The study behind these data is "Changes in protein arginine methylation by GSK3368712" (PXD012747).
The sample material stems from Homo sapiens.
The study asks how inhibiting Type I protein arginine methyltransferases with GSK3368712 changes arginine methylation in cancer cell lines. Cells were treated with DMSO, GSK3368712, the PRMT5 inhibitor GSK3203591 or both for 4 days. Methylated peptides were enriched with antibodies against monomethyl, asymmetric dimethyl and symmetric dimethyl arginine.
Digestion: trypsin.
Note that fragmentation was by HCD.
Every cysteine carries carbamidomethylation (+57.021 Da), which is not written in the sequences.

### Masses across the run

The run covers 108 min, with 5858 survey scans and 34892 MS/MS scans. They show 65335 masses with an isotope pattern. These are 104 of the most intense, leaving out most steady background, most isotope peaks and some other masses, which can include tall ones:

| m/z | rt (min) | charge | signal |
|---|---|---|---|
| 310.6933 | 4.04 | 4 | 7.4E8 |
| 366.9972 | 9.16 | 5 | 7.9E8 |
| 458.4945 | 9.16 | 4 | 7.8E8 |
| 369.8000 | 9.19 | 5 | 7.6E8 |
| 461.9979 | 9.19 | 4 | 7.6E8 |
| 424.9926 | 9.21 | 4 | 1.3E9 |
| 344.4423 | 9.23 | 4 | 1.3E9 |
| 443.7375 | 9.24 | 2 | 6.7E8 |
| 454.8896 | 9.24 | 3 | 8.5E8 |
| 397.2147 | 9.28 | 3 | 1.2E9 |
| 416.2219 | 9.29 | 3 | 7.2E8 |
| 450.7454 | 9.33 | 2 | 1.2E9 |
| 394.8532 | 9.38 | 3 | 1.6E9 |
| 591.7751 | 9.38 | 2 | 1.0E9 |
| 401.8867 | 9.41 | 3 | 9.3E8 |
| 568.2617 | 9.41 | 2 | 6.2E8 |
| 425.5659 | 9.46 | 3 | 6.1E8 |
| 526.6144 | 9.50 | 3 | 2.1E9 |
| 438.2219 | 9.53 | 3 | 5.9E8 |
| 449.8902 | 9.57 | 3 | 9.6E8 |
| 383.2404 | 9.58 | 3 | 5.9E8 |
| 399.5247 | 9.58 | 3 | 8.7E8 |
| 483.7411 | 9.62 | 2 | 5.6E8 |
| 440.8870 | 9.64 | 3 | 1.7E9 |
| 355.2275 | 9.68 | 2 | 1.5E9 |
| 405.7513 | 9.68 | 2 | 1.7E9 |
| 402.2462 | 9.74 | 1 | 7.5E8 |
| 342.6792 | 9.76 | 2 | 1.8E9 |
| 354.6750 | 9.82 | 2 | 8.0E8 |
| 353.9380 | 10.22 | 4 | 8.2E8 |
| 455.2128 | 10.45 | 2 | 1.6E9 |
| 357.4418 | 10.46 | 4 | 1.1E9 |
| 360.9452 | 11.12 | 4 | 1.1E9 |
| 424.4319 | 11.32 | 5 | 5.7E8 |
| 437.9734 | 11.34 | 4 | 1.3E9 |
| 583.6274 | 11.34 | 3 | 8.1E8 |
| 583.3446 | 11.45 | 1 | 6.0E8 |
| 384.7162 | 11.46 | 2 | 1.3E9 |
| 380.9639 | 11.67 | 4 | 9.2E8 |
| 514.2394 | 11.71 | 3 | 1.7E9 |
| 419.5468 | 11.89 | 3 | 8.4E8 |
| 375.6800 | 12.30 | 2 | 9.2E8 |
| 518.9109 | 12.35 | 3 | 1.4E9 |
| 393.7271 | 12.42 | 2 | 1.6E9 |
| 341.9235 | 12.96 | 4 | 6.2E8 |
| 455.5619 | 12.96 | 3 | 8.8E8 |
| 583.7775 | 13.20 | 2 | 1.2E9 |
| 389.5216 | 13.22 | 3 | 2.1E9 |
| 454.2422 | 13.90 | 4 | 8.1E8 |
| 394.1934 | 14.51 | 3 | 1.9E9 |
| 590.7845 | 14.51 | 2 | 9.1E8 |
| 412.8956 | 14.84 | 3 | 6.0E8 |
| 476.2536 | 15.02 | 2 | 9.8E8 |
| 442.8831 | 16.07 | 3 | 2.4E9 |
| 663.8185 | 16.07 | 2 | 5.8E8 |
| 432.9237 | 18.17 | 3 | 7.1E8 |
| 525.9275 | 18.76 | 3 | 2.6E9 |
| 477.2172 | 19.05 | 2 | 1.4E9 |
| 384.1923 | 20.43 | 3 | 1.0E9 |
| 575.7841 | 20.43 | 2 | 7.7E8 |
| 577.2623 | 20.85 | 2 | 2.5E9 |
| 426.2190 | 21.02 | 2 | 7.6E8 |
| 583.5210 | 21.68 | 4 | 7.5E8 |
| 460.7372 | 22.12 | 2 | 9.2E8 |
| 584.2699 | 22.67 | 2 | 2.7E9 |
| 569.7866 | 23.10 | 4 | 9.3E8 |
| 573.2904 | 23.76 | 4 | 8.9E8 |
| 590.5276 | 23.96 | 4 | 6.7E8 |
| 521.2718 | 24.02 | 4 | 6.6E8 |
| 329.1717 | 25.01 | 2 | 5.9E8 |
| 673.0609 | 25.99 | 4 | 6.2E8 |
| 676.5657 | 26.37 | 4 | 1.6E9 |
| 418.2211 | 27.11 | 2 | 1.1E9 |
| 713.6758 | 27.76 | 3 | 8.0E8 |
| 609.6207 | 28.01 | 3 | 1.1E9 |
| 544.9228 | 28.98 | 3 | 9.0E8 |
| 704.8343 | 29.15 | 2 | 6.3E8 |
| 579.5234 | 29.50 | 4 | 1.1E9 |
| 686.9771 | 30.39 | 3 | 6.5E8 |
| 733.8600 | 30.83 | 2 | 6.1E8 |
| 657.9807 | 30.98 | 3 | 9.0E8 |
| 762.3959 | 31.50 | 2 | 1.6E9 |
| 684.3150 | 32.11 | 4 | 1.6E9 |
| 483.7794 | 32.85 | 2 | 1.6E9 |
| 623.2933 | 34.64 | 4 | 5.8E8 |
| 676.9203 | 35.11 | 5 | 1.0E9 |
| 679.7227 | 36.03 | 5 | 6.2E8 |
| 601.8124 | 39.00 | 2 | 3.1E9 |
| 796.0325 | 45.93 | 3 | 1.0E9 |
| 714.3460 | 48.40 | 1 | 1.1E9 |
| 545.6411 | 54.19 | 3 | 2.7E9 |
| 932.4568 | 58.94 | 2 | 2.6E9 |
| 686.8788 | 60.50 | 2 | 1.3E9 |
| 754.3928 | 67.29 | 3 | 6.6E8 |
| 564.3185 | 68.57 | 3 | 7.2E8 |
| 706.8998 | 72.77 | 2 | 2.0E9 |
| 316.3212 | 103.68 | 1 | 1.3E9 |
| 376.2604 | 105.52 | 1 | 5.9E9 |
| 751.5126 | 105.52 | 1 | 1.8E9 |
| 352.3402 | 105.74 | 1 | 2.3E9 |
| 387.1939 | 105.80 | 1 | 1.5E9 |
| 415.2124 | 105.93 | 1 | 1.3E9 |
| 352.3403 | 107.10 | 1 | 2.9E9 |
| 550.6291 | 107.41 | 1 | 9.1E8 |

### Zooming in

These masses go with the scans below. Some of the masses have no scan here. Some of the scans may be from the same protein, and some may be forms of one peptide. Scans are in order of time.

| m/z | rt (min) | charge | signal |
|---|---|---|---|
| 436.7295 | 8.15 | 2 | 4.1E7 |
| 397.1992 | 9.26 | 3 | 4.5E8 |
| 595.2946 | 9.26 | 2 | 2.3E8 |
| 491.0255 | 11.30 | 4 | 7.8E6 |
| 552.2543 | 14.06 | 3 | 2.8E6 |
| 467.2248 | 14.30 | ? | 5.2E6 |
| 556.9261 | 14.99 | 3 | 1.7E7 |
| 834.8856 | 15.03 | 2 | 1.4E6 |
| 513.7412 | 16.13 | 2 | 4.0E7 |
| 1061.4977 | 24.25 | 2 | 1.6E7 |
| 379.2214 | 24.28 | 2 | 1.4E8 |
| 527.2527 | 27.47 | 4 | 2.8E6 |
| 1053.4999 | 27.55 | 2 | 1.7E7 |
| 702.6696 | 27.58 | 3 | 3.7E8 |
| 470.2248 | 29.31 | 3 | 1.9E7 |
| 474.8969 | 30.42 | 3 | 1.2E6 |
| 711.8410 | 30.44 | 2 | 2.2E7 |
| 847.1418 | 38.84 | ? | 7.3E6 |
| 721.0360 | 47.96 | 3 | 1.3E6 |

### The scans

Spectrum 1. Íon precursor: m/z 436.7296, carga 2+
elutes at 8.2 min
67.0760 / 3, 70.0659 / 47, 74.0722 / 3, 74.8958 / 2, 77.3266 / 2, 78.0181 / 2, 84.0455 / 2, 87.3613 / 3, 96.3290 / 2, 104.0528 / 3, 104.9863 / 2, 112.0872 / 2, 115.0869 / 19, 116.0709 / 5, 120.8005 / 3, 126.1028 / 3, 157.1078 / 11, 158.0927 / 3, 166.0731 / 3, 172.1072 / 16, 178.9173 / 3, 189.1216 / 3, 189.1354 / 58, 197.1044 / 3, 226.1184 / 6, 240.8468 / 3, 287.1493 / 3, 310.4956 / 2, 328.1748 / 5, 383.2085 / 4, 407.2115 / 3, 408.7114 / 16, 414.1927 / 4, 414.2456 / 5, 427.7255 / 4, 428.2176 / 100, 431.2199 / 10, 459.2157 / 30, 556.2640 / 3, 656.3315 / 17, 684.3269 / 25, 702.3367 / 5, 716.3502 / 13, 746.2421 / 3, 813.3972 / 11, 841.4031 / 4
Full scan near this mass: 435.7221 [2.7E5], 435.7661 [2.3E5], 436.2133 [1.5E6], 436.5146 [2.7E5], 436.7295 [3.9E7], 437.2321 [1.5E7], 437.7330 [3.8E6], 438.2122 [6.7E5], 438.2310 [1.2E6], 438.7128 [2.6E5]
Assignment: RGNMPQR(me) (95%)
Ion assignments:
| m/z | ion |
|---|---|
| 189.1354 | y1 |
| 414.2456 | y3 |
| 716.3502 | y6 |
| 328.1748 | b3 |
| 459.2157 | b4 |
| 556.2640 | b5 |
| 684.3269 | b6 |
| 172.1072 | y1-17 |
| 197.1044 | b2-17 |
| 431.2199 | a4 |
| 656.3315 | a6 |
| 427.7255 | prec-18(2+) |
| 428.2176 | prec-17(2+) |
| 226.1184 | internal-PQ |
| 70.0659 | immonium P |
| 84.0455 | immonium Q-17 |
| 104.0528 | immonium M |
| 112.0872 | immonium R-17 |

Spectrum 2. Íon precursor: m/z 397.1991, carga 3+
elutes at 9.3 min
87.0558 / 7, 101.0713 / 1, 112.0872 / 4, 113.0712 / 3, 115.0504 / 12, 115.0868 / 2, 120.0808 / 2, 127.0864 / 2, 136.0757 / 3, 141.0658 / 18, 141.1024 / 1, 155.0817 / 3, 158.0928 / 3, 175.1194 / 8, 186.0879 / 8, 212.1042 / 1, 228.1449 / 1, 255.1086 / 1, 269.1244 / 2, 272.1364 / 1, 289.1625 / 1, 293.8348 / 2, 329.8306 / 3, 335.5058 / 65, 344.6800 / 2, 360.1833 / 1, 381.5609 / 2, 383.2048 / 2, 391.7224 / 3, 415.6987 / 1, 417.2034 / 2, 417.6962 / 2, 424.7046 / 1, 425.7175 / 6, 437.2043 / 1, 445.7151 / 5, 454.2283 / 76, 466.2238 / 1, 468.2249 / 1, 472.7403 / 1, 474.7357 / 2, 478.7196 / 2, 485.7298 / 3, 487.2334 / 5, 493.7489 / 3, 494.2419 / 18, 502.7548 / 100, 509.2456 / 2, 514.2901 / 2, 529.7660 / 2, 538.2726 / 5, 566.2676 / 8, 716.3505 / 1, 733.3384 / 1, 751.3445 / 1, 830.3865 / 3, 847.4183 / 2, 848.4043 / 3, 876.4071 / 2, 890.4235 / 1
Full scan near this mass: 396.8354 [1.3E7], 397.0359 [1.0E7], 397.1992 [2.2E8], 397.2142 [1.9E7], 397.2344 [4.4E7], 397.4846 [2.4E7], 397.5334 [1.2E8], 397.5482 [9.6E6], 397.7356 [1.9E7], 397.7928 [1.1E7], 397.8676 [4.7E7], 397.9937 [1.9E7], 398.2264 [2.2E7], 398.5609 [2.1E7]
Assignment: GGAPGNR(me)GGYNR (99%)
Ion assignments:
| m/z | ion |
|---|---|
| 175.1194 | y1 |
| 289.1625 | y2 |
| 509.2456 | y4 |
| 566.2676 | y5 |
| 425.7175 | y7(2+) |
| 454.2283 | y8(2+) |
| 502.7548 | y9(2+) |
| 335.5058 | y9(3+) |
| 538.2726 | y10(2+) |
| 115.0504 | b2 |
| 186.0879 | b3 |
| 272.1364 | y2-17 |
| 360.1833 | y6-17(2+) |
| 417.2034 | y7-17(2+) |
| 890.4235 | y8-17 |
| 445.7151 | y8-17(2+) |
| 494.2419 | y9-17(2+) |
| 529.7660 | y10-17(2+) |
| 87.0558 | a2 |
| 158.0928 | a3 |
| 127.0864 | internal-PG-28 |
| 155.0817 | internal-PG |
| 228.1449 | internal-R(me)G |
| 269.1244 | internal-PGN |
| 112.0872 | immonium R-17 |
| 136.0757 | immonium Y |

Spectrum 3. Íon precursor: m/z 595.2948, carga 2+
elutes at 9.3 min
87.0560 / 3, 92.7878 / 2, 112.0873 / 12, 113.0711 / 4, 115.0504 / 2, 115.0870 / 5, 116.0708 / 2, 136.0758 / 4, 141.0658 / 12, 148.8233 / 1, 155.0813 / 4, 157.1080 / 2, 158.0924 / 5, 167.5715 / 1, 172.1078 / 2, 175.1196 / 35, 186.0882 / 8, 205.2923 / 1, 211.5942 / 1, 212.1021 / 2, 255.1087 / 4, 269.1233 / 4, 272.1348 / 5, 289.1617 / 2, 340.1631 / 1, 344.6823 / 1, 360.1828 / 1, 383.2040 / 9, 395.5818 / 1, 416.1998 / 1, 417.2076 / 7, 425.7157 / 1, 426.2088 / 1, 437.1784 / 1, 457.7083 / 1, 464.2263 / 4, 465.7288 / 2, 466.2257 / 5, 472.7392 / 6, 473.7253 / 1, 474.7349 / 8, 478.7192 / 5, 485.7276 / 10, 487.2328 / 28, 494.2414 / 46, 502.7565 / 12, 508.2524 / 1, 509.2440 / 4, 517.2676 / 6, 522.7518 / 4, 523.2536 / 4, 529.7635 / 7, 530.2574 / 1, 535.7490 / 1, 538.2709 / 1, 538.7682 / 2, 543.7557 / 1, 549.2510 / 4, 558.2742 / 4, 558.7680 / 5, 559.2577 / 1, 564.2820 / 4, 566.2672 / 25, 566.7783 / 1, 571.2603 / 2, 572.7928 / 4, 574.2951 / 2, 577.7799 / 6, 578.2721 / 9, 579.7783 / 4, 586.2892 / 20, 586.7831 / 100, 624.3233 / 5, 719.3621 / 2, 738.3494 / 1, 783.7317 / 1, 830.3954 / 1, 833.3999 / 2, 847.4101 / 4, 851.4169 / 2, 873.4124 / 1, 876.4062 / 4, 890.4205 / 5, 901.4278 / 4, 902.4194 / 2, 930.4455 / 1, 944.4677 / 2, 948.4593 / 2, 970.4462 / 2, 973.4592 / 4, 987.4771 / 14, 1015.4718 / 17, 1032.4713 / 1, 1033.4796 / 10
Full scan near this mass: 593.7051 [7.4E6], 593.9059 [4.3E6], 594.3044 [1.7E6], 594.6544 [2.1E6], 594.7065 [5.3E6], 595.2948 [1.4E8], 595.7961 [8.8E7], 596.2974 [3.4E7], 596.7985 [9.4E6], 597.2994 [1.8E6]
Same neutral mass as scan 2, at another charge and at about the same time. Recurring here: scan 2's b3, y1, y2, y4, y5, y7(2+), y9(2+) and y10(2+).
Assignment: GGAPGNR(me)GGYNR (99%)
Ion assignments:
| m/z | ion |
|---|---|
| 175.1196 | y1 |
| 289.1617 | y2 |
| 509.2440 | y4 |
| 566.2672 | y5 |
| 425.7157 | y7(2+) |
| 502.7565 | y9(2+) |
| 538.2709 | y10(2+) |
| 566.7783 | y11(2+) |
| 115.0504 | b2 |
| 186.0882 | b3 |
| 340.1631 | b5 |
| 624.3233 | b7 |
| 901.4278 | b10 |
| 1015.4718 | b11 |
| 157.1080 | y1-18 |
| 272.1348 | y2-17 |
| 549.2510 | y5-17 |
| 719.3621 | y6-17 |
| 360.1828 | y6-17(2+) |
| 833.3999 | y7-17 |
| 417.2076 | y7-17(2+) |
| 890.4205 | y8-17 |
| 987.4771 | y9-17 |
| 494.2414 | y9-17(2+) |
| 529.7635 | y10-17(2+) |
| 558.2742 | y11-17(2+) |
| 437.1784 | b6-17 |
| 87.0560 | a2 |
| 158.0924 | a3 |
| 586.2892 | prec-18(2+) |
| 586.7831 | prec-17(2+) |
| 155.0813 | internal-PG |
| 269.1233 | internal-PGN |
| 112.0873 | immonium R-17 |
| 136.0758 | immonium Y |
| 538.7682 | y10(2+) iso1 |

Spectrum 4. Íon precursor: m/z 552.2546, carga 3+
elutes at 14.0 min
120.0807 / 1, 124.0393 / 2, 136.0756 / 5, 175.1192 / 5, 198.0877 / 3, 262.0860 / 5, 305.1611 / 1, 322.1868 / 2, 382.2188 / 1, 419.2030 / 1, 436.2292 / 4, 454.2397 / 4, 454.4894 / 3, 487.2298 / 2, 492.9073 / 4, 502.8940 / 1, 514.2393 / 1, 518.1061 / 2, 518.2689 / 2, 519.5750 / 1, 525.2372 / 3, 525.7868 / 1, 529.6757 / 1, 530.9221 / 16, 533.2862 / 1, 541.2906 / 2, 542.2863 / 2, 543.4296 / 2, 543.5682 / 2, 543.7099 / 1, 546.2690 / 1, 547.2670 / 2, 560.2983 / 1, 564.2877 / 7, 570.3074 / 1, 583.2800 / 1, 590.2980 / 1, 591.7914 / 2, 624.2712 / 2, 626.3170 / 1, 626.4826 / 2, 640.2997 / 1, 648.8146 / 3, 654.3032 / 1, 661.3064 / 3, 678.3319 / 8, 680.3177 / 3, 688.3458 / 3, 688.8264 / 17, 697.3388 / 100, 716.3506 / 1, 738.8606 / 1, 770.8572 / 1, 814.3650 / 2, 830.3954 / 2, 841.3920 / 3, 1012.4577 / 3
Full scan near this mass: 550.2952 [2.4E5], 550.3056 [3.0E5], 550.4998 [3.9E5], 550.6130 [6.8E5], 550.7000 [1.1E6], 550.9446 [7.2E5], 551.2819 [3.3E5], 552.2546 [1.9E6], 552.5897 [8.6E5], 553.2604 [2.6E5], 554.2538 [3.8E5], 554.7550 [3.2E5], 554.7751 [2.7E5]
Assignment: GGM(ox)PNR(me)GNYNQNFR (99%)
Ion assignments:
| m/z | ion |
|---|---|
| 175.1192 | y1 |
| 322.1868 | y2 |
| 436.2292 | y3 |
| 564.2877 | y4 |
| 678.3319 | y5 |
| 841.3920 | y6 |
| 1012.4577 | y8 |
| 591.7914 | y9(2+) |
| 648.8146 | y10(2+) |
| 697.3388 | y11(2+) |
| 770.8572 | y12(2+) |
| 514.2393 | y12(3+) |
| 262.0860 | b3 |
| 814.3650 | b8 |
| 305.1611 | y2-17 |
| 419.2030 | y3-17 |
| 547.2670 | y4-17 |
| 661.3064 | y5-17 |
| 583.2800 | y9-17(2+) |
| 640.2997 | y10-17(2+) |
| 688.8264 | y11-17(2+) |
| 738.8606 | y12-64(2+) |
| 198.0877 | b3-64 |
| 530.9221 | prec-64(3+) |
| 382.2188 | internal-PNR(me) |
| 716.3506 | internal-PNR(me)GNY |
| 120.0807 | immonium F |
| 136.0756 | immonium Y |

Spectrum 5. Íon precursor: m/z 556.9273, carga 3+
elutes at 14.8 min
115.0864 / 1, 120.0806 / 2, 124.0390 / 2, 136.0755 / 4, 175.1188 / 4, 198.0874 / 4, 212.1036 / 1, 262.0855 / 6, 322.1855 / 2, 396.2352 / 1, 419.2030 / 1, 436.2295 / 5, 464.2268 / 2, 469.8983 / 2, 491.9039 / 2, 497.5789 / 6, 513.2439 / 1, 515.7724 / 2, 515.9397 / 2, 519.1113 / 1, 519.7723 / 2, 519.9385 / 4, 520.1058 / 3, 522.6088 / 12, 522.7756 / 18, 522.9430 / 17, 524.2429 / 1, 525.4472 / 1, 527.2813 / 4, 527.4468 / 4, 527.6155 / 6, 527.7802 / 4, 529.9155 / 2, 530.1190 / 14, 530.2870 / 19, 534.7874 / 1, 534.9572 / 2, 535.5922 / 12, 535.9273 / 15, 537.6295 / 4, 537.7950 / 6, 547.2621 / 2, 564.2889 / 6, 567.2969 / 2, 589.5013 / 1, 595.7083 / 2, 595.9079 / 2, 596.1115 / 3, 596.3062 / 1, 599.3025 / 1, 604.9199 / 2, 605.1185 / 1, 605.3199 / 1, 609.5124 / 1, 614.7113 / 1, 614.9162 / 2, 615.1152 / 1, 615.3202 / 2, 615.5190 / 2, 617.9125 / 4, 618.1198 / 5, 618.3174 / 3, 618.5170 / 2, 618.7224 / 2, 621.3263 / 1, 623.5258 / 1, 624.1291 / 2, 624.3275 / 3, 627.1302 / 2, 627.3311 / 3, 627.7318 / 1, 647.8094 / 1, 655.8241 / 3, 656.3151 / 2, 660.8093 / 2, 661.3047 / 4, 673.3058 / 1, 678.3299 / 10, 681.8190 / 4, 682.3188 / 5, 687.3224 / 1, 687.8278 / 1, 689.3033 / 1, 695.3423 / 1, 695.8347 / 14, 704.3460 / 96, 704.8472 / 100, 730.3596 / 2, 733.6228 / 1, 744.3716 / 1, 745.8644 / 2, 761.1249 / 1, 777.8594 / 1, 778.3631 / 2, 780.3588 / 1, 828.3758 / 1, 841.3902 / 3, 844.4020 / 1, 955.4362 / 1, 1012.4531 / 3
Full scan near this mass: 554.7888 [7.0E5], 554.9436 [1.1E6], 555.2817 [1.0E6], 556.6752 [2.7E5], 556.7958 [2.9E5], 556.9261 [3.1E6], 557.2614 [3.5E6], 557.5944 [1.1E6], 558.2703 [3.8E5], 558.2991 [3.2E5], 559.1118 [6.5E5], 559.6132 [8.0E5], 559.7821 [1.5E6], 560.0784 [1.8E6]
Against scan 4, this peptide measures about 14.02 Da heavier. The peaks in common include that scan's b3, y1, y2, y3, y4, y5, y6 and y8. Moved by the same mass, divided by the ion's charge: scan 4's b8 to 828.3758, y10(2+) to 655.8241, y11(2+) to 704.3460, y12(2+) to 777.8594.
Assignment: GGM(ox)PNR(me2)GNYNQNFR (85%)
Ion assignments:
| m/z | ion |
|---|---|
| 175.1188 | y1 |
| 322.1855 | y2 |
| 436.2295 | y3 |
| 564.2889 | y4 |
| 678.3299 | y5 |
| 841.3902 | y6 |
| 955.4362 | y7 |
| 1012.4531 | y8 |
| 655.8241 | y10(2+) |
| 704.3460 | y11(2+) |
| 469.8983 | y11(3+) |
| 777.8594 | y12(2+) |
| 262.0855 | b3 |
| 828.3758 | b8 |
| 419.2030 | y3-17 |
| 547.2621 | y4-17 |
| 661.3047 | y5-17 |
| 695.8347 | y11-17(2+) |
| 745.8644 | y12-64(2+) |
| 198.0874 | b3-64 |
| 535.5922 | prec-64(3+) |
| 396.2352 | internal-PNR(me2) |
| 567.2969 | internal-PNR(me2)GN |
| 730.3596 | internal-PNR(me2)GNY |
| 120.0806 | immonium F |
| 136.0755 | immonium Y |
| 535.9273 | prec-64(3+) iso1 |
| 704.8472 | y11(2+) iso1 |
| 778.3631 | y12(2+) iso1 |

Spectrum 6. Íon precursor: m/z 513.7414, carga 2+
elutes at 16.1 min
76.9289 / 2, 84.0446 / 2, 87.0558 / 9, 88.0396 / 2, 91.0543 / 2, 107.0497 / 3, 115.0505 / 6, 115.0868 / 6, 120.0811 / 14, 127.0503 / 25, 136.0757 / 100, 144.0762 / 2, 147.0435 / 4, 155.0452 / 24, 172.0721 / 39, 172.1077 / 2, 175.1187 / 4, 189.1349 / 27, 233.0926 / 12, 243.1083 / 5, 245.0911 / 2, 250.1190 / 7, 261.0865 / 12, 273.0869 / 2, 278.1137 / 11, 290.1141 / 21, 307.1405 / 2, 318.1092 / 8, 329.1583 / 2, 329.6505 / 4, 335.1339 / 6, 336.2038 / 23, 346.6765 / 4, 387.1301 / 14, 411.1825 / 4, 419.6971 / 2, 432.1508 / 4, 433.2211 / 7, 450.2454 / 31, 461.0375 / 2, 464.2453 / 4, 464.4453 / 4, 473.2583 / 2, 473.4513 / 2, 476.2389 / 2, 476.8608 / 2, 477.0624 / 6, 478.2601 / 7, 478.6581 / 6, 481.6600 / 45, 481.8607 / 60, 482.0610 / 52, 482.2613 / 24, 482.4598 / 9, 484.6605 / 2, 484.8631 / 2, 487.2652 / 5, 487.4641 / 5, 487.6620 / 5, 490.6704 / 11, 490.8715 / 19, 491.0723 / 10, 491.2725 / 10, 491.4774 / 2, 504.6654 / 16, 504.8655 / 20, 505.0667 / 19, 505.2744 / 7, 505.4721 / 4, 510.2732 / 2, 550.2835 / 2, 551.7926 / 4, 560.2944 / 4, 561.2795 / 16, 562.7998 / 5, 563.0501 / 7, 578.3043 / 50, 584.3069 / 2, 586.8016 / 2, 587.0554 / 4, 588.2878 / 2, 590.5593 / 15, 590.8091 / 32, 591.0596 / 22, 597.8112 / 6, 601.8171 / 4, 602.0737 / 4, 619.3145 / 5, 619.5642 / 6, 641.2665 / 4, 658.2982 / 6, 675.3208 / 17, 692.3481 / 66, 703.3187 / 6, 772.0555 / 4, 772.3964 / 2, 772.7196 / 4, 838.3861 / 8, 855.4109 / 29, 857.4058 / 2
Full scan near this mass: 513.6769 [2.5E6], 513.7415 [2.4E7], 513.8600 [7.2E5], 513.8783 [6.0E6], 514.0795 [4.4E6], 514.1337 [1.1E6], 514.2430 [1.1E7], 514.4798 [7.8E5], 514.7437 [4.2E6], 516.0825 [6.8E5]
Assignment: GNYNQNFR(me) (99%)
Ion assignments:
| m/z | ion |
|---|---|
| 189.1349 | y1 |
| 336.2038 | y2 |
| 450.2454 | y3 |
| 578.3043 | y4 |
| 692.3481 | y5 |
| 346.6765 | y5(2+) |
| 855.4109 | y6 |
| 172.0721 | b2 |
| 335.1339 | b3 |
| 172.1077 | y1-17 |
| 433.2211 | y3-17 |
| 560.2944 | y4-18 |
| 561.2795 | y4-17 |
| 675.3208 | y5-17 |
| 838.3861 | y6-17 |
| 419.6971 | y6-17(2+) |
| 155.0452 | b2-17 |
| 318.1092 | b3-17 |
| 432.1508 | b4-17 |
| 144.0762 | a2 |
| 307.1405 | a3 |
| 243.1083 | internal-NQ |
| 250.1190 | internal-NY-28 |
| 278.1137 | internal-NY |
| 84.0446 | immonium Q-17 |
| 87.0558 | immonium N |
| 120.0811 | immonium F |
| 136.0757 | immonium Y |

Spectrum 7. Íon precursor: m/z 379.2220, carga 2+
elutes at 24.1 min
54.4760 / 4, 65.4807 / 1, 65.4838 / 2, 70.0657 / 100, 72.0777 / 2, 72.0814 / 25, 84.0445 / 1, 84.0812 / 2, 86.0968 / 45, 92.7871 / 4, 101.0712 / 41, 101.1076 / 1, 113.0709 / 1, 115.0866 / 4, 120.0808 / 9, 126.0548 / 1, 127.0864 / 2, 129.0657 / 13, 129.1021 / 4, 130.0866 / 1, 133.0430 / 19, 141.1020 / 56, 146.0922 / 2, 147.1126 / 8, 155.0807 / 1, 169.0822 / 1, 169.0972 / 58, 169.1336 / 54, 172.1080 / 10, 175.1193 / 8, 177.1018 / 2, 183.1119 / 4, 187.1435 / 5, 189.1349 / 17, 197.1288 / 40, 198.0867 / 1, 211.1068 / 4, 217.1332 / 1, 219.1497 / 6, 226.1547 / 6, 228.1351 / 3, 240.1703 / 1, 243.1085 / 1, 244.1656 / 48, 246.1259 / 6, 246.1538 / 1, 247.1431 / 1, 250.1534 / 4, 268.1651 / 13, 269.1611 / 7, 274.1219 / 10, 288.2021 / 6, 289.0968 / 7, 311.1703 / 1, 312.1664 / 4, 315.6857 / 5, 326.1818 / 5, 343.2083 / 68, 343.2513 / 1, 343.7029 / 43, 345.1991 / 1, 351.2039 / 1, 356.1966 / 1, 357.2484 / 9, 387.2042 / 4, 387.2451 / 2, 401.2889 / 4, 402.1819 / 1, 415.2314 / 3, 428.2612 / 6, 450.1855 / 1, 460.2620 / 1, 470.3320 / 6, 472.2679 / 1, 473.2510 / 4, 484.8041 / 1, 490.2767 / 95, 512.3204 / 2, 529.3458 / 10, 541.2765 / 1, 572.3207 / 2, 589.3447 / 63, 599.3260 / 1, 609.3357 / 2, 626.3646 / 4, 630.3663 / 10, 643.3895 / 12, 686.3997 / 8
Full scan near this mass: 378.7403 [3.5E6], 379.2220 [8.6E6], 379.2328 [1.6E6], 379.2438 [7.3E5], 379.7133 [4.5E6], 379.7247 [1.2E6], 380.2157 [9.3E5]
Assignment: APVFPGR(me) (99%)
Ion assignments:
| m/z | ion |
|---|---|
| 189.1349 | y1 |
| 246.1538 | y2 |
| 343.2083 | y3 |
| 490.2767 | y4 |
| 589.3447 | y5 |
| 686.3997 | y6 |
| 343.7029 | y6(2+) |
| 169.0972 | b2 |
| 268.1651 | b3 |
| 415.2314 | b4 |
| 172.1080 | y1-17 |
| 326.1818 | y3-17 |
| 472.2679 | y4-18 |
| 473.2510 | y4-17 |
| 572.3207 | y5-17 |
| 250.1534 | b3-18 |
| 141.1020 | a2 |
| 240.1703 | a3 |
| 127.0864 | internal-PG-28 |
| 155.0807 | internal-PG |
| 169.1336 | internal-PV-28 |
| 197.1288 | internal-PV |
| 219.1497 | internal-VF-28 |
| 247.1431 | internal-VF |
| 70.0657 | immonium P |
| 72.0814 | immonium V |
| 120.0808 | immonium F |

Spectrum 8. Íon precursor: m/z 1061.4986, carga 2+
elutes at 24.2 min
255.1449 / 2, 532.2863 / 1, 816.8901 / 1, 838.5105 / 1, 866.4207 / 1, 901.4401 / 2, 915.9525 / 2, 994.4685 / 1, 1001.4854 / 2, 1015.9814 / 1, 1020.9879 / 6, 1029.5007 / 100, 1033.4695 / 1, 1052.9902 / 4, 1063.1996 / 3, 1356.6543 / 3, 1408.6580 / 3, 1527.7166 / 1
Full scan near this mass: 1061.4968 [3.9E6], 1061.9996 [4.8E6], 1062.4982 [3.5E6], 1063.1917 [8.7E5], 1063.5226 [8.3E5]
Assignment: GNM(ox)PQR(me)GGGGGGSGGIGYPYPR (60%)
Ion assignments:
| m/z | ion |
|---|---|
| 532.2863 | y4 |
| 1408.6580 | y16 |
| 255.1449 | y2-17 |
| 1029.5007 | prec-64(2+) |
| 1052.9902 | prec-17(2+) |

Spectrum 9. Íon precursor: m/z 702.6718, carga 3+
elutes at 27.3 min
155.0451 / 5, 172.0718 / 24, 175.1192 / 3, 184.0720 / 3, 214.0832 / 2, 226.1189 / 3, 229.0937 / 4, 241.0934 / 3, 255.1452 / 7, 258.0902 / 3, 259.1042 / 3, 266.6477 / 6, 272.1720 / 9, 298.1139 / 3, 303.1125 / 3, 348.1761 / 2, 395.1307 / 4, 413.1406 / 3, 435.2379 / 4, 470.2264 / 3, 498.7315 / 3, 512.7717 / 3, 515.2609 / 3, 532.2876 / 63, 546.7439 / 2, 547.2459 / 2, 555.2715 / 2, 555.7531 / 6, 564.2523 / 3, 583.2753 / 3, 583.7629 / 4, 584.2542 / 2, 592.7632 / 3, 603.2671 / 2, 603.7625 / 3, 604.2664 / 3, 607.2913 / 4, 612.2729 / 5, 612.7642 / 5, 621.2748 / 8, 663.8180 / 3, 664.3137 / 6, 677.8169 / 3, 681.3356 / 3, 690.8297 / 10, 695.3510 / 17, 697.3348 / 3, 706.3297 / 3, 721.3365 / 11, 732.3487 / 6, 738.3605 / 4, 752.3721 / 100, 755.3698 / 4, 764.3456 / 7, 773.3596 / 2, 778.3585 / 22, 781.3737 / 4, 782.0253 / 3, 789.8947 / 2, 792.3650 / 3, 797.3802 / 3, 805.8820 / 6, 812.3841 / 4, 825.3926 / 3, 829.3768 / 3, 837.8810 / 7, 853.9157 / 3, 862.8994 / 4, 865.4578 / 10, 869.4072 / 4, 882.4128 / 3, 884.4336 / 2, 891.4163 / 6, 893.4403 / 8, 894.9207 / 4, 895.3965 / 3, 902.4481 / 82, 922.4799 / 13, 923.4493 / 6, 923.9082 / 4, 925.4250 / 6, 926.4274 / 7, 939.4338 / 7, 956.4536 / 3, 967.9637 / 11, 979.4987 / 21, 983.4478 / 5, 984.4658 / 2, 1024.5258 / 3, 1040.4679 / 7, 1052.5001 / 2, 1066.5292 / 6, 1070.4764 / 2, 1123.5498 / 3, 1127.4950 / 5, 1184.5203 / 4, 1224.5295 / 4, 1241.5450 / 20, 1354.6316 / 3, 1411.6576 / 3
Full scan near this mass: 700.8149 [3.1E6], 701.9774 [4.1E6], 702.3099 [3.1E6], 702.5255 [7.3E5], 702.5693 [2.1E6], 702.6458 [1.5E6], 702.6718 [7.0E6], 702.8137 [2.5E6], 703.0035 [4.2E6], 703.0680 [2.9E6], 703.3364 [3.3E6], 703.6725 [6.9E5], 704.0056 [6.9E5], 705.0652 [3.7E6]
Assignment: GNMPQR(me)GGGGGGSGGIGYPYPR (99%)
Ion assignments:
| m/z | ion |
|---|---|
| 175.1192 | y1 |
| 272.1720 | y2 |
| 435.2379 | y3 |
| 532.2876 | y4 |
| 266.6477 | y4(2+) |
| 695.3510 | y5 |
| 348.1761 | y5(2+) |
| 752.3721 | y6 |
| 865.4578 | y7 |
| 922.4799 | y8 |
| 979.4987 | y9 |
| 1066.5292 | y10 |
| 1123.5498 | y11 |
| 789.8947 | y17(2+) |
| 853.9157 | y18(2+) |
| 902.4481 | y19(2+) |
| 967.9637 | y20(2+) |
| 172.0718 | b2 |
| 303.1125 | b3 |
| 755.3698 | b7 |
| 812.3841 | b8 |
| 869.4072 | b9 |
| 926.4274 | b10 |
| 983.4478 | b11 |
| 1040.4679 | b12 |
| 1127.4950 | b13 |
| 564.2523 | b13(2+) |
| 1184.5203 | b14 |
| 592.7632 | b14(2+) |
| 1241.5450 | b15 |
| 621.2748 | b15(2+) |
| 1354.6316 | b16 |
| 677.8169 | b16(2+) |
| 1411.6576 | b17 |
| 706.3297 | b17(2+) |
| 255.1452 | y2-17 |
| 515.2609 | y4-17 |
| 781.3737 | y17-17(2+) |
| 893.4403 | y19-18(2+) |
| 155.0451 | b2-17 |
| 583.7629 | b14-18(2+) |
| 584.2542 | b14-17(2+) |
| 1224.5295 | b15-17 |
| 612.2729 | b15-18(2+) |
| 612.7642 | b15-17(2+) |
| 226.1189 | internal-PQ |
| 229.0937 | internal-GGGG |
| 259.1042 | internal-GGGS |

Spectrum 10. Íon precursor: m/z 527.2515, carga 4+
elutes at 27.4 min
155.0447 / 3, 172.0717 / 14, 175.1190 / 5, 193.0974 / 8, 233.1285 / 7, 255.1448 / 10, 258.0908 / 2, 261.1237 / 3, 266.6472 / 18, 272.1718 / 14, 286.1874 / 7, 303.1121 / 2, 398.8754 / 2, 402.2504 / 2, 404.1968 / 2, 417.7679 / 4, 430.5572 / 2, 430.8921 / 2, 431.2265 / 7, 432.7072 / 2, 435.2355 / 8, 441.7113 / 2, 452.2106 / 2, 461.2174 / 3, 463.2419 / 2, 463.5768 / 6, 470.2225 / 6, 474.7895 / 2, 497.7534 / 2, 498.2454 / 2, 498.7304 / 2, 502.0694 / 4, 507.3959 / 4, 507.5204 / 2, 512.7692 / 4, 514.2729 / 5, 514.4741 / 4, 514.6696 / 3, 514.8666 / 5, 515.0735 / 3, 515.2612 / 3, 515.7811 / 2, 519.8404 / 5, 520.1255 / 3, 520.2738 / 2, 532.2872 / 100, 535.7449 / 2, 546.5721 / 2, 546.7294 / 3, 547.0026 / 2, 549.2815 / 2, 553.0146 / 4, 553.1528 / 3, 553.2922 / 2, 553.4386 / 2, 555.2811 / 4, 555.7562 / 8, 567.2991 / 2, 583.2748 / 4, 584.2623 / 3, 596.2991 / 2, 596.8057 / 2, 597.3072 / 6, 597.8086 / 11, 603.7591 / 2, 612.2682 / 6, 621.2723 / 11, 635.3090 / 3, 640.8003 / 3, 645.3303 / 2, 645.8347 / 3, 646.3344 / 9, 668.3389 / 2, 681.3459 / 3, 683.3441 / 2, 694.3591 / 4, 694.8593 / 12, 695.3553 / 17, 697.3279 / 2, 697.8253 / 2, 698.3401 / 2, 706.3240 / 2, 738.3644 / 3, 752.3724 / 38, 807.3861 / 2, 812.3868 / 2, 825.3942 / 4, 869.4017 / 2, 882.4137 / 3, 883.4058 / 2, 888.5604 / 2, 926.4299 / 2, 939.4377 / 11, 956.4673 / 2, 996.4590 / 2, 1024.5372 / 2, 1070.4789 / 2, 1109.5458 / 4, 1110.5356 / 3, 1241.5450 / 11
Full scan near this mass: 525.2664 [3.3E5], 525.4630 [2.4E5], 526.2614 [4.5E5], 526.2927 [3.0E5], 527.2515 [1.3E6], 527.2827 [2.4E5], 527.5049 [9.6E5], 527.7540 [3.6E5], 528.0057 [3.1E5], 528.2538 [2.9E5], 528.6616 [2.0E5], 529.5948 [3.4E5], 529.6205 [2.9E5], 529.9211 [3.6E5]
Same neutral mass as scan 9, at another charge and at about the same time. Shared peaks include that scan's b17(2+), y1, y2, y3, y4, y4(2+), y5 and y6.
Assignment: GNMPQR(me)GGGGGGSGGIGYPYPR (98%)
Ion assignments:
| m/z | ion |
|---|---|
| 175.1190 | y1 |
| 272.1718 | y2 |
| 435.2355 | y3 |
| 532.2872 | y4 |
| 266.6472 | y4(2+) |
| 695.3553 | y5 |
| 752.3724 | y6 |
| 172.0717 | b2 |
| 303.1121 | b3 |
| 698.3401 | b6 |
| 812.3868 | b8 |
| 869.4017 | b9 |
| 926.4299 | b10 |
| 1241.5450 | b15 |
| 621.2723 | b15(2+) |
| 706.3240 | b17(2+) |
| 255.1448 | y2-17 |
| 515.2612 | y4-17 |
| 155.0447 | b2-17 |
| 612.2682 | b15-18(2+) |
| 697.3279 | b17-18(2+) |
| 233.1285 | internal-YP-28 |
| 261.1237 | internal-YP |
| 431.2265 | internal-IGYP |
| 567.2991 | internal-PQR(me)GGG |
| 697.8253 | b17-18(2+) iso1 |

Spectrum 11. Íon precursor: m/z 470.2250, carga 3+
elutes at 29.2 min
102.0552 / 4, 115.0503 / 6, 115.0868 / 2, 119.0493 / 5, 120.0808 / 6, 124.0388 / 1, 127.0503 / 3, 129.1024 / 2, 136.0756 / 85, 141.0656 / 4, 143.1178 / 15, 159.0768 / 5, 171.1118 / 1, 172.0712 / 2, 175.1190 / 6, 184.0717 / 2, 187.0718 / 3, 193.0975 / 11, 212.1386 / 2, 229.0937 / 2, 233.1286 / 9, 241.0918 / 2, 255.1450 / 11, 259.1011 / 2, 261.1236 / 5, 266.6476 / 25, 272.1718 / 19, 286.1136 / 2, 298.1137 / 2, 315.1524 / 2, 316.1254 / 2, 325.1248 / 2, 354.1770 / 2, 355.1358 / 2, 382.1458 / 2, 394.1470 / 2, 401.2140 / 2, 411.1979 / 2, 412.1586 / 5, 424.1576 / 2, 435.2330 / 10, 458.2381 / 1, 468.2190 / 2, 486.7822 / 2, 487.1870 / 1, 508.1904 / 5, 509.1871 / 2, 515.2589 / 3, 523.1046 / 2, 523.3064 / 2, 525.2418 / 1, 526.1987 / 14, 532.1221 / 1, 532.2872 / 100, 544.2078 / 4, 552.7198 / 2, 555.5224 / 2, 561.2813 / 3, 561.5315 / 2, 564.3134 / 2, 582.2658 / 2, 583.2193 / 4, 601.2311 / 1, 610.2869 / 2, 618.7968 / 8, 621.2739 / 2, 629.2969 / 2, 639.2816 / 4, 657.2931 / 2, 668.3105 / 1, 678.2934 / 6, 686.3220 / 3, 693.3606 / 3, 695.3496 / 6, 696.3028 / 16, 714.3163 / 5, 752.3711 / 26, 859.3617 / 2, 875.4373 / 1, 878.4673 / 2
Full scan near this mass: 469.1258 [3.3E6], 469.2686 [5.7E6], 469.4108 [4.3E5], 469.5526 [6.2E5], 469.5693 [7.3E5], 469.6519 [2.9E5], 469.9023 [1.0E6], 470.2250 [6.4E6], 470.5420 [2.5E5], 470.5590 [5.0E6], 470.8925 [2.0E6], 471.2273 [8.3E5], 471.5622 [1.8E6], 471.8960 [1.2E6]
Relative to scan 10, this peptide measures about 697.32 Da lighter. The peaks in common include that scan's y1, y2, y3, y4, y4(2+), y5 and y6. Shifted by that mass: that scan's b15 to 544.2078 (b9 here).
Assignment: GGGGGGSGGIGYPYPR (99%)
Ion assignments:
| m/z | ion |
|---|---|
| 175.1190 | y1 |
| 272.1718 | y2 |
| 435.2330 | y3 |
| 532.2872 | y4 |
| 266.6476 | y4(2+) |
| 695.3496 | y5 |
| 752.3711 | y6 |
| 115.0503 | b2 |
| 172.0712 | b3 |
| 229.0937 | b4 |
| 286.1136 | b5 |
| 487.1870 | b8 |
| 544.2078 | b9 |
| 657.2931 | b10 |
| 714.3163 | b11 |
| 255.1450 | y2-17 |
| 515.2589 | y4-17 |
| 610.2869 | y13-18(2+) |
| 325.1248 | b6-18 |
| 412.1586 | b7-18 |
| 526.1987 | b9-18 |
| 639.2816 | b10-18 |
| 696.3028 | b11-18 |
| 859.3617 | b12-18 |
| 629.2969 | a10 |
| 686.3220 | a11 |
| 143.1178 | internal-GI-28 |
| 171.1118 | internal-GI |
| 233.1286 | internal-YP-28 |
| 259.1011 | internal-GGGS |
| 261.1236 | internal-YP |
| 136.0756 | immonium Y |

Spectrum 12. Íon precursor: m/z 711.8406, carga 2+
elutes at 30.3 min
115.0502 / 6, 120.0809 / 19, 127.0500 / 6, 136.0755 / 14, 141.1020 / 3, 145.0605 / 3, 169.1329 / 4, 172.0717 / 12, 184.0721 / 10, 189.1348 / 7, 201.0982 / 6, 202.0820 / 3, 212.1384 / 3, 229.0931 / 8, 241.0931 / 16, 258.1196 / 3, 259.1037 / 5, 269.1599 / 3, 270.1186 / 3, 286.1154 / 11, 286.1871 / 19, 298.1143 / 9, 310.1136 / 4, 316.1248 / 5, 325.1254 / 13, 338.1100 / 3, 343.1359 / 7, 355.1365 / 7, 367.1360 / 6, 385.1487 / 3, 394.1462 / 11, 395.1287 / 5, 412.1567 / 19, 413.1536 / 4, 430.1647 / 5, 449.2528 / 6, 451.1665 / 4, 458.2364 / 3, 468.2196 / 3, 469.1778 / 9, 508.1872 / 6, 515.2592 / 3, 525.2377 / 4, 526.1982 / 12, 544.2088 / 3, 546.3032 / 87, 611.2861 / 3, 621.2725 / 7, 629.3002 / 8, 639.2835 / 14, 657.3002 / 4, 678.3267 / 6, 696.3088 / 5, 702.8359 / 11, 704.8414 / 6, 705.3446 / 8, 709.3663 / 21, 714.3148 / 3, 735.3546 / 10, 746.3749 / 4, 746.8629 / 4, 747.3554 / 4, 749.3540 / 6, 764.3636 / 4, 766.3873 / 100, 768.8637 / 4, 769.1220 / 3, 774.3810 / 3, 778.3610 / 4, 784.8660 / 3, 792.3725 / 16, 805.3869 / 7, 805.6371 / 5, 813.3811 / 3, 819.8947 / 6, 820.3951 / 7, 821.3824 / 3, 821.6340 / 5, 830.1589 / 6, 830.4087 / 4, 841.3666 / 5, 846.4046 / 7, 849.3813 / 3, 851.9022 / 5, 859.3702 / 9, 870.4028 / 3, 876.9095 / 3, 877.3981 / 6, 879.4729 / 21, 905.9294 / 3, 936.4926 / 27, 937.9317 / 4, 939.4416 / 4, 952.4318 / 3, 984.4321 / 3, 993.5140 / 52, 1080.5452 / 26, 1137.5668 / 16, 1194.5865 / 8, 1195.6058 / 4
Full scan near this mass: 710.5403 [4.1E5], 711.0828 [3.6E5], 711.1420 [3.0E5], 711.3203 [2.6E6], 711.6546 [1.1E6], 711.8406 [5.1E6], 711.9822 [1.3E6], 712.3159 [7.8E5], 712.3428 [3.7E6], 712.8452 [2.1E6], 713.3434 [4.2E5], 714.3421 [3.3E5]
Compared with scan 11, this peptide measures about 14.01 Da heavier. Recurring here: that scan's b2, b3, b4, b5, b9, b10 and b11. Shifted by that mass: that scan's y1 to 189.1348, y2 to 286.1871, y3 to 449.2528, y4 to 546.3032, y5 to 709.3663.
Assignment: GGGGGGSGGIGYPYPR(me) (99%)
Ion assignments:
| m/z | ion |
|---|---|
| 189.1348 | y1 |
| 286.1871 | y2 |
| 449.2528 | y3 |
| 546.3032 | y4 |
| 709.3663 | y5 |
| 766.3873 | y6 |
| 879.4729 | y7 |
| 936.4926 | y8 |
| 993.5140 | y9 |
| 1080.5452 | y10 |
| 1137.5668 | y11 |
| 1194.5865 | y12 |
| 115.0502 | b2 |
| 172.0717 | b3 |
| 229.0931 | b4 |
| 286.1154 | b5 |
| 343.1359 | b6 |
| 430.1647 | b7 |
| 544.2088 | b9 |
| 657.3002 | b10 |
| 714.3148 | b11 |
| 269.1599 | y2-17 |
| 749.3540 | y6-17 |
| 325.1254 | b6-18 |
| 412.1567 | b7-18 |
| 469.1778 | b8-18 |
| 526.1982 | b9-18 |
| 639.2835 | b10-18 |
| 696.3088 | b11-18 |
| 859.3702 | b12-18 |
| 201.0982 | a4 |
| 258.1196 | a5 |
| 629.3002 | a10 |
| 702.8359 | prec-18(2+) |
| 127.0500 | internal-GS-18 |
| 145.0605 | internal-GS |
| 184.0721 | internal-GGS-18 |
| 202.0820 | internal-GGS |
| 259.1037 | internal-GGGS |
| 136.0755 | immonium Y |

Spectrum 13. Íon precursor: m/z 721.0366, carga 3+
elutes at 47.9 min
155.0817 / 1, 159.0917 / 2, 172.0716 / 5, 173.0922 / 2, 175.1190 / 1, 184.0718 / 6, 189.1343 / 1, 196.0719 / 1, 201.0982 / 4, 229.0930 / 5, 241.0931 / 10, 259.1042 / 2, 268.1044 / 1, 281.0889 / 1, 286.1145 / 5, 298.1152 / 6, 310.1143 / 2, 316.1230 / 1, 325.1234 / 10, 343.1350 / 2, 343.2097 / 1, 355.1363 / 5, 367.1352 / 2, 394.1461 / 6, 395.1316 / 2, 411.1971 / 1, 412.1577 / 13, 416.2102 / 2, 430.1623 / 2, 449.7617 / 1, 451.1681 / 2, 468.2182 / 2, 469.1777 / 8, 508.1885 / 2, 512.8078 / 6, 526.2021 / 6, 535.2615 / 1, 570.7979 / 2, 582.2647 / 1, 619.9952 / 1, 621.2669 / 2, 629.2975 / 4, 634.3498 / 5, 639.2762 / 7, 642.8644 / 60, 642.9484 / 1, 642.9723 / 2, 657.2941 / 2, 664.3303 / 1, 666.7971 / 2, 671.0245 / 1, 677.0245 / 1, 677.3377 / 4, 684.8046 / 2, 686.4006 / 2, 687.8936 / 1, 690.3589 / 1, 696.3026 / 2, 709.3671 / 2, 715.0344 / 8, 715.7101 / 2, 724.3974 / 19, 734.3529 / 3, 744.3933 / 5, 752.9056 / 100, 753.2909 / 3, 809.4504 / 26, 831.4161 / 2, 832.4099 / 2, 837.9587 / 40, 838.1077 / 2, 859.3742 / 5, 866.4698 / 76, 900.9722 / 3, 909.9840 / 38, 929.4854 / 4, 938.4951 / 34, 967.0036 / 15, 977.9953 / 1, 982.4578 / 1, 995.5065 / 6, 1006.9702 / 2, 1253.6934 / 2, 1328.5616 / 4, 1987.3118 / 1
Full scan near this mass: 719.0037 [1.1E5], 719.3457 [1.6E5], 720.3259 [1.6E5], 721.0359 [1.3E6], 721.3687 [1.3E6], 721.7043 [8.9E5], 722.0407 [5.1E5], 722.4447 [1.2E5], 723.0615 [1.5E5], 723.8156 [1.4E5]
Relative to scan 12, the neutral mass is about 738.42 Da heavier. Recurring here: that scan's b3, b4, b5, b6, b10 and y1.
Assignment: GGGGGGSGGIGYPYPR(me)APVFPGR(me) (85%)
Ion assignments:
| m/z | ion |
|---|---|
| 189.1343 | y1 |
| 343.2097 | y3 |
| 686.4006 | y6 |
| 512.8078 | y9(2+) |
| 642.8644 | y11(2+) |
| 724.3974 | y12(2+) |
| 752.9056 | y13(2+) |
| 809.4504 | y14(2+) |
| 837.9587 | y15(2+) |
| 866.4698 | y16(2+) |
| 909.9840 | y17(2+) |
| 938.4951 | y18(2+) |
| 967.0036 | y19(2+) |
| 172.0716 | b3 |
| 229.0930 | b4 |
| 286.1145 | b5 |
| 343.1350 | b6 |
| 657.2941 | b10 |
| 634.3498 | y11-17(2+) |
| 744.3933 | y13-17(2+) |
| 900.9722 | y17-18(2+) |
| 929.4854 | y18-18(2+) |
| 268.1044 | b5-18 |
| 325.1234 | b6-18 |
| 412.1577 | b7-18 |
| 469.1777 | b8-18 |
| 526.2021 | b9-18 |
| 696.3026 | b11-18 |
| 859.3742 | b12-18 |
| 201.0982 | a4 |
| 629.2975 | a10 |
| 715.0344 | prec-18(3+) |
| 155.0817 | internal-PG |
| 259.1042 | internal-GGGS |

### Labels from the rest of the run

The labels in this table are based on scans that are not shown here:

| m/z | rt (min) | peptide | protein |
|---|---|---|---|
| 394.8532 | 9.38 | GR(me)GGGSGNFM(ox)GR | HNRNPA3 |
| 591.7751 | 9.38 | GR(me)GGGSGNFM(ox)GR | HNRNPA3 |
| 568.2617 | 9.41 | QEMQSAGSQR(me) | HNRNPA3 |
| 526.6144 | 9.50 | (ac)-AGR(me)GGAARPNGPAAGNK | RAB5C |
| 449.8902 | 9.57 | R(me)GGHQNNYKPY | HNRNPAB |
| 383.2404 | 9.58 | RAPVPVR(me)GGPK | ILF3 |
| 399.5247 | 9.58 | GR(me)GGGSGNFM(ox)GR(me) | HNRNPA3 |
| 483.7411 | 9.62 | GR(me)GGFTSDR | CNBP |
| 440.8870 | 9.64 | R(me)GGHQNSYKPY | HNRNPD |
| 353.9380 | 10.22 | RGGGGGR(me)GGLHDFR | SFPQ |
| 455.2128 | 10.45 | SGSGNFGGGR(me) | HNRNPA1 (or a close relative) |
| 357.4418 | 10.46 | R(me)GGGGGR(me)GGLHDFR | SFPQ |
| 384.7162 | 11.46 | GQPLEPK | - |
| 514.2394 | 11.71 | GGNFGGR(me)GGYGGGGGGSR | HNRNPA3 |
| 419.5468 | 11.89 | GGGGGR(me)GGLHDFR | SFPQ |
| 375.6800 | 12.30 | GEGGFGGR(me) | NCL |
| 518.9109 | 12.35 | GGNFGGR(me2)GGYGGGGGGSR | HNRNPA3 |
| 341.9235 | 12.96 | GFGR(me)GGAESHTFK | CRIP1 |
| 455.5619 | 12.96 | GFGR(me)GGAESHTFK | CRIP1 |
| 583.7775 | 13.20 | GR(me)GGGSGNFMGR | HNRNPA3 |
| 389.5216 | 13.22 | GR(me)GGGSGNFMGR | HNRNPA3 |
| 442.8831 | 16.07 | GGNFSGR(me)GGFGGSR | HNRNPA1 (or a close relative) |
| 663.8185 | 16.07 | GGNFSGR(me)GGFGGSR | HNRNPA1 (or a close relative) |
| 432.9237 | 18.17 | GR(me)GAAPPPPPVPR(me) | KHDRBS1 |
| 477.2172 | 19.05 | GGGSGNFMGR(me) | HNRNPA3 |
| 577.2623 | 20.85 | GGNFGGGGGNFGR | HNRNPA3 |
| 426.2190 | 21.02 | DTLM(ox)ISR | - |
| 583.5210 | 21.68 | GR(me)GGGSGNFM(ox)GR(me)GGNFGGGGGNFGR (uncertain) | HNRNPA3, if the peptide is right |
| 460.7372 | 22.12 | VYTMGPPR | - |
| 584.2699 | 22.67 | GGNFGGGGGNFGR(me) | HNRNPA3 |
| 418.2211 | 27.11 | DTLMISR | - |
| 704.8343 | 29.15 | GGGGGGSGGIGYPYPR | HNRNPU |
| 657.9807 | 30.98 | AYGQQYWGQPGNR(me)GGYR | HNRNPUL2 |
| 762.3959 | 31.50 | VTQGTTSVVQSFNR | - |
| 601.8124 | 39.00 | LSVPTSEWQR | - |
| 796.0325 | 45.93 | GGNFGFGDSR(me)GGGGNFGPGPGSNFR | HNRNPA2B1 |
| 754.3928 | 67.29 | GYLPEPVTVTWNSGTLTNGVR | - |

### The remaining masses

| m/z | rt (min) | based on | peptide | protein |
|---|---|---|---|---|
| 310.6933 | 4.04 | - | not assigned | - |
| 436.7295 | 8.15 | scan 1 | RGNMPQR(me) | HNRNPU |
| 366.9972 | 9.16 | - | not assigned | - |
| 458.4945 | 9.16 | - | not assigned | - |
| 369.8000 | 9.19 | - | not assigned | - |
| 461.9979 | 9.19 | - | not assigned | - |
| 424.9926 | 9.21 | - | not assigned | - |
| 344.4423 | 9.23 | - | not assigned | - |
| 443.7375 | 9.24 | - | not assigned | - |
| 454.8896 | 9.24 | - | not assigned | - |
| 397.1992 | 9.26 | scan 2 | GGAPGNR(me)GGYNR | HNRNPU |
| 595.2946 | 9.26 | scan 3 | GGAPGNR(me)GGYNR | HNRNPU |
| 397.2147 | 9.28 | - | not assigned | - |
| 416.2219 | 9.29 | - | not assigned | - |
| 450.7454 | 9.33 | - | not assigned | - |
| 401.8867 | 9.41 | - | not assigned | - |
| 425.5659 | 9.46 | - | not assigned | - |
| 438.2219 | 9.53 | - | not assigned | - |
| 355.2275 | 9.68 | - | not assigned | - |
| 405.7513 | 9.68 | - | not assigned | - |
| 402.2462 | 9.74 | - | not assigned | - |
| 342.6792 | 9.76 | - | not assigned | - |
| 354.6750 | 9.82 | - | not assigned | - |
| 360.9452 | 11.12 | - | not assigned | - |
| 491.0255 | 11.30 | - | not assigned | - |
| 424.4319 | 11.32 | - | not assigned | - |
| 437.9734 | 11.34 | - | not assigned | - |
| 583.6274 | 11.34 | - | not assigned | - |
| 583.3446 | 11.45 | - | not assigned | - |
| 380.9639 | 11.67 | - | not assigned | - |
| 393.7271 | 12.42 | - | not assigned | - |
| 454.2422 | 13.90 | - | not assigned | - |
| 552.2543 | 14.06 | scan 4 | GGM(ox)PNR(me)GNYNQNFR | HNRNPU |
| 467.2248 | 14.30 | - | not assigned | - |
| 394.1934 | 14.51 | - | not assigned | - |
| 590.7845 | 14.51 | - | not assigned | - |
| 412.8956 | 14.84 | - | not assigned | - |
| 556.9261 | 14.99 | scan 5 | GGM(ox)PNR(me2)GNYNQNFR | HNRNPU |
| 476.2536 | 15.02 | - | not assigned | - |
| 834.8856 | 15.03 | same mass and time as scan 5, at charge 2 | GGM(ox)PNR(me2)GNYNQNFR | HNRNPU |
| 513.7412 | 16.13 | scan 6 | GNYNQNFR(me) | HNRNPU |
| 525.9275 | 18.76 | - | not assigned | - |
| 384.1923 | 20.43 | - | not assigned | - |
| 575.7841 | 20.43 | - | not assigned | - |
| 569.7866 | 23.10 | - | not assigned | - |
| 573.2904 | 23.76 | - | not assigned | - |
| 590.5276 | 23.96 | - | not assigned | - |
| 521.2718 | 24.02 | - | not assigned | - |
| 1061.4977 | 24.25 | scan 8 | GNM(ox)PQR(me)GGGGGGSGGIGYPYPR (uncertain) | HNRNPU, if the peptide is right |
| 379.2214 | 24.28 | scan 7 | APVFPGR(me) | HNRNPU |
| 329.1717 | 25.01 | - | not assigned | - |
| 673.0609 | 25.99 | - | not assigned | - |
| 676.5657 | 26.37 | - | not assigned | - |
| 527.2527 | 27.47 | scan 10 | GNMPQR(me)GGGGGGSGGIGYPYPR | HNRNPU |
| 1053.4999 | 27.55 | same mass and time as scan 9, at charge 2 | GNMPQR(me)GGGGGGSGGIGYPYPR | HNRNPU |
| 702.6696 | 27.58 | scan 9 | GNMPQR(me)GGGGGGSGGIGYPYPR | HNRNPU |
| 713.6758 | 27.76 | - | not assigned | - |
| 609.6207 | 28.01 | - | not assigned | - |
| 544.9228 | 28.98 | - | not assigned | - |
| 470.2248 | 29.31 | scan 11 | GGGGGGSGGIGYPYPR | HNRNPU |
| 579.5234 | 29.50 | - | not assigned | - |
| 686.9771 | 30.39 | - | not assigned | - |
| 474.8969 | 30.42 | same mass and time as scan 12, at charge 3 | GGGGGGSGGIGYPYPR(me) | HNRNPU |
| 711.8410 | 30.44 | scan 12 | GGGGGGSGGIGYPYPR(me) | HNRNPU |
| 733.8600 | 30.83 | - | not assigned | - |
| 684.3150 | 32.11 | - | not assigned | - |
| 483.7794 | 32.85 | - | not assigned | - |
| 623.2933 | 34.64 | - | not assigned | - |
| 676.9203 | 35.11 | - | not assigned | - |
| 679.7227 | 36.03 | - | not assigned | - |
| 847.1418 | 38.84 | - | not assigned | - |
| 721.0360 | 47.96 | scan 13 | GGGGGGSGGIGYPYPR(me)APVFPGR(me) | HNRNPU |
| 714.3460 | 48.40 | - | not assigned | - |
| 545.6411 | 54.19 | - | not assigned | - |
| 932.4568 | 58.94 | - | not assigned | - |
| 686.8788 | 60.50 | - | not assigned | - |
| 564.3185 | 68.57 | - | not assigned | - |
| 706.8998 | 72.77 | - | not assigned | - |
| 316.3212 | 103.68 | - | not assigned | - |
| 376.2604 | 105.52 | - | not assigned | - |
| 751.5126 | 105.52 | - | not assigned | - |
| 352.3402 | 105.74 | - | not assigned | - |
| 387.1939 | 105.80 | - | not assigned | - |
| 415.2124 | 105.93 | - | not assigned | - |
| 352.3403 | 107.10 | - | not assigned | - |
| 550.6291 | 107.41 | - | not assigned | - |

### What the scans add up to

- Scans 1, 2, 3, 4, 5, 6, 7, 9, 10, 11, 12 and 13: 8 peptides of Heterogeneous nuclear ribonucleoprotein U (HNRNPU, Q00839). These scans cover residues 721-762 and 774-787 of its 825 residues. Scan 8 may belong here too.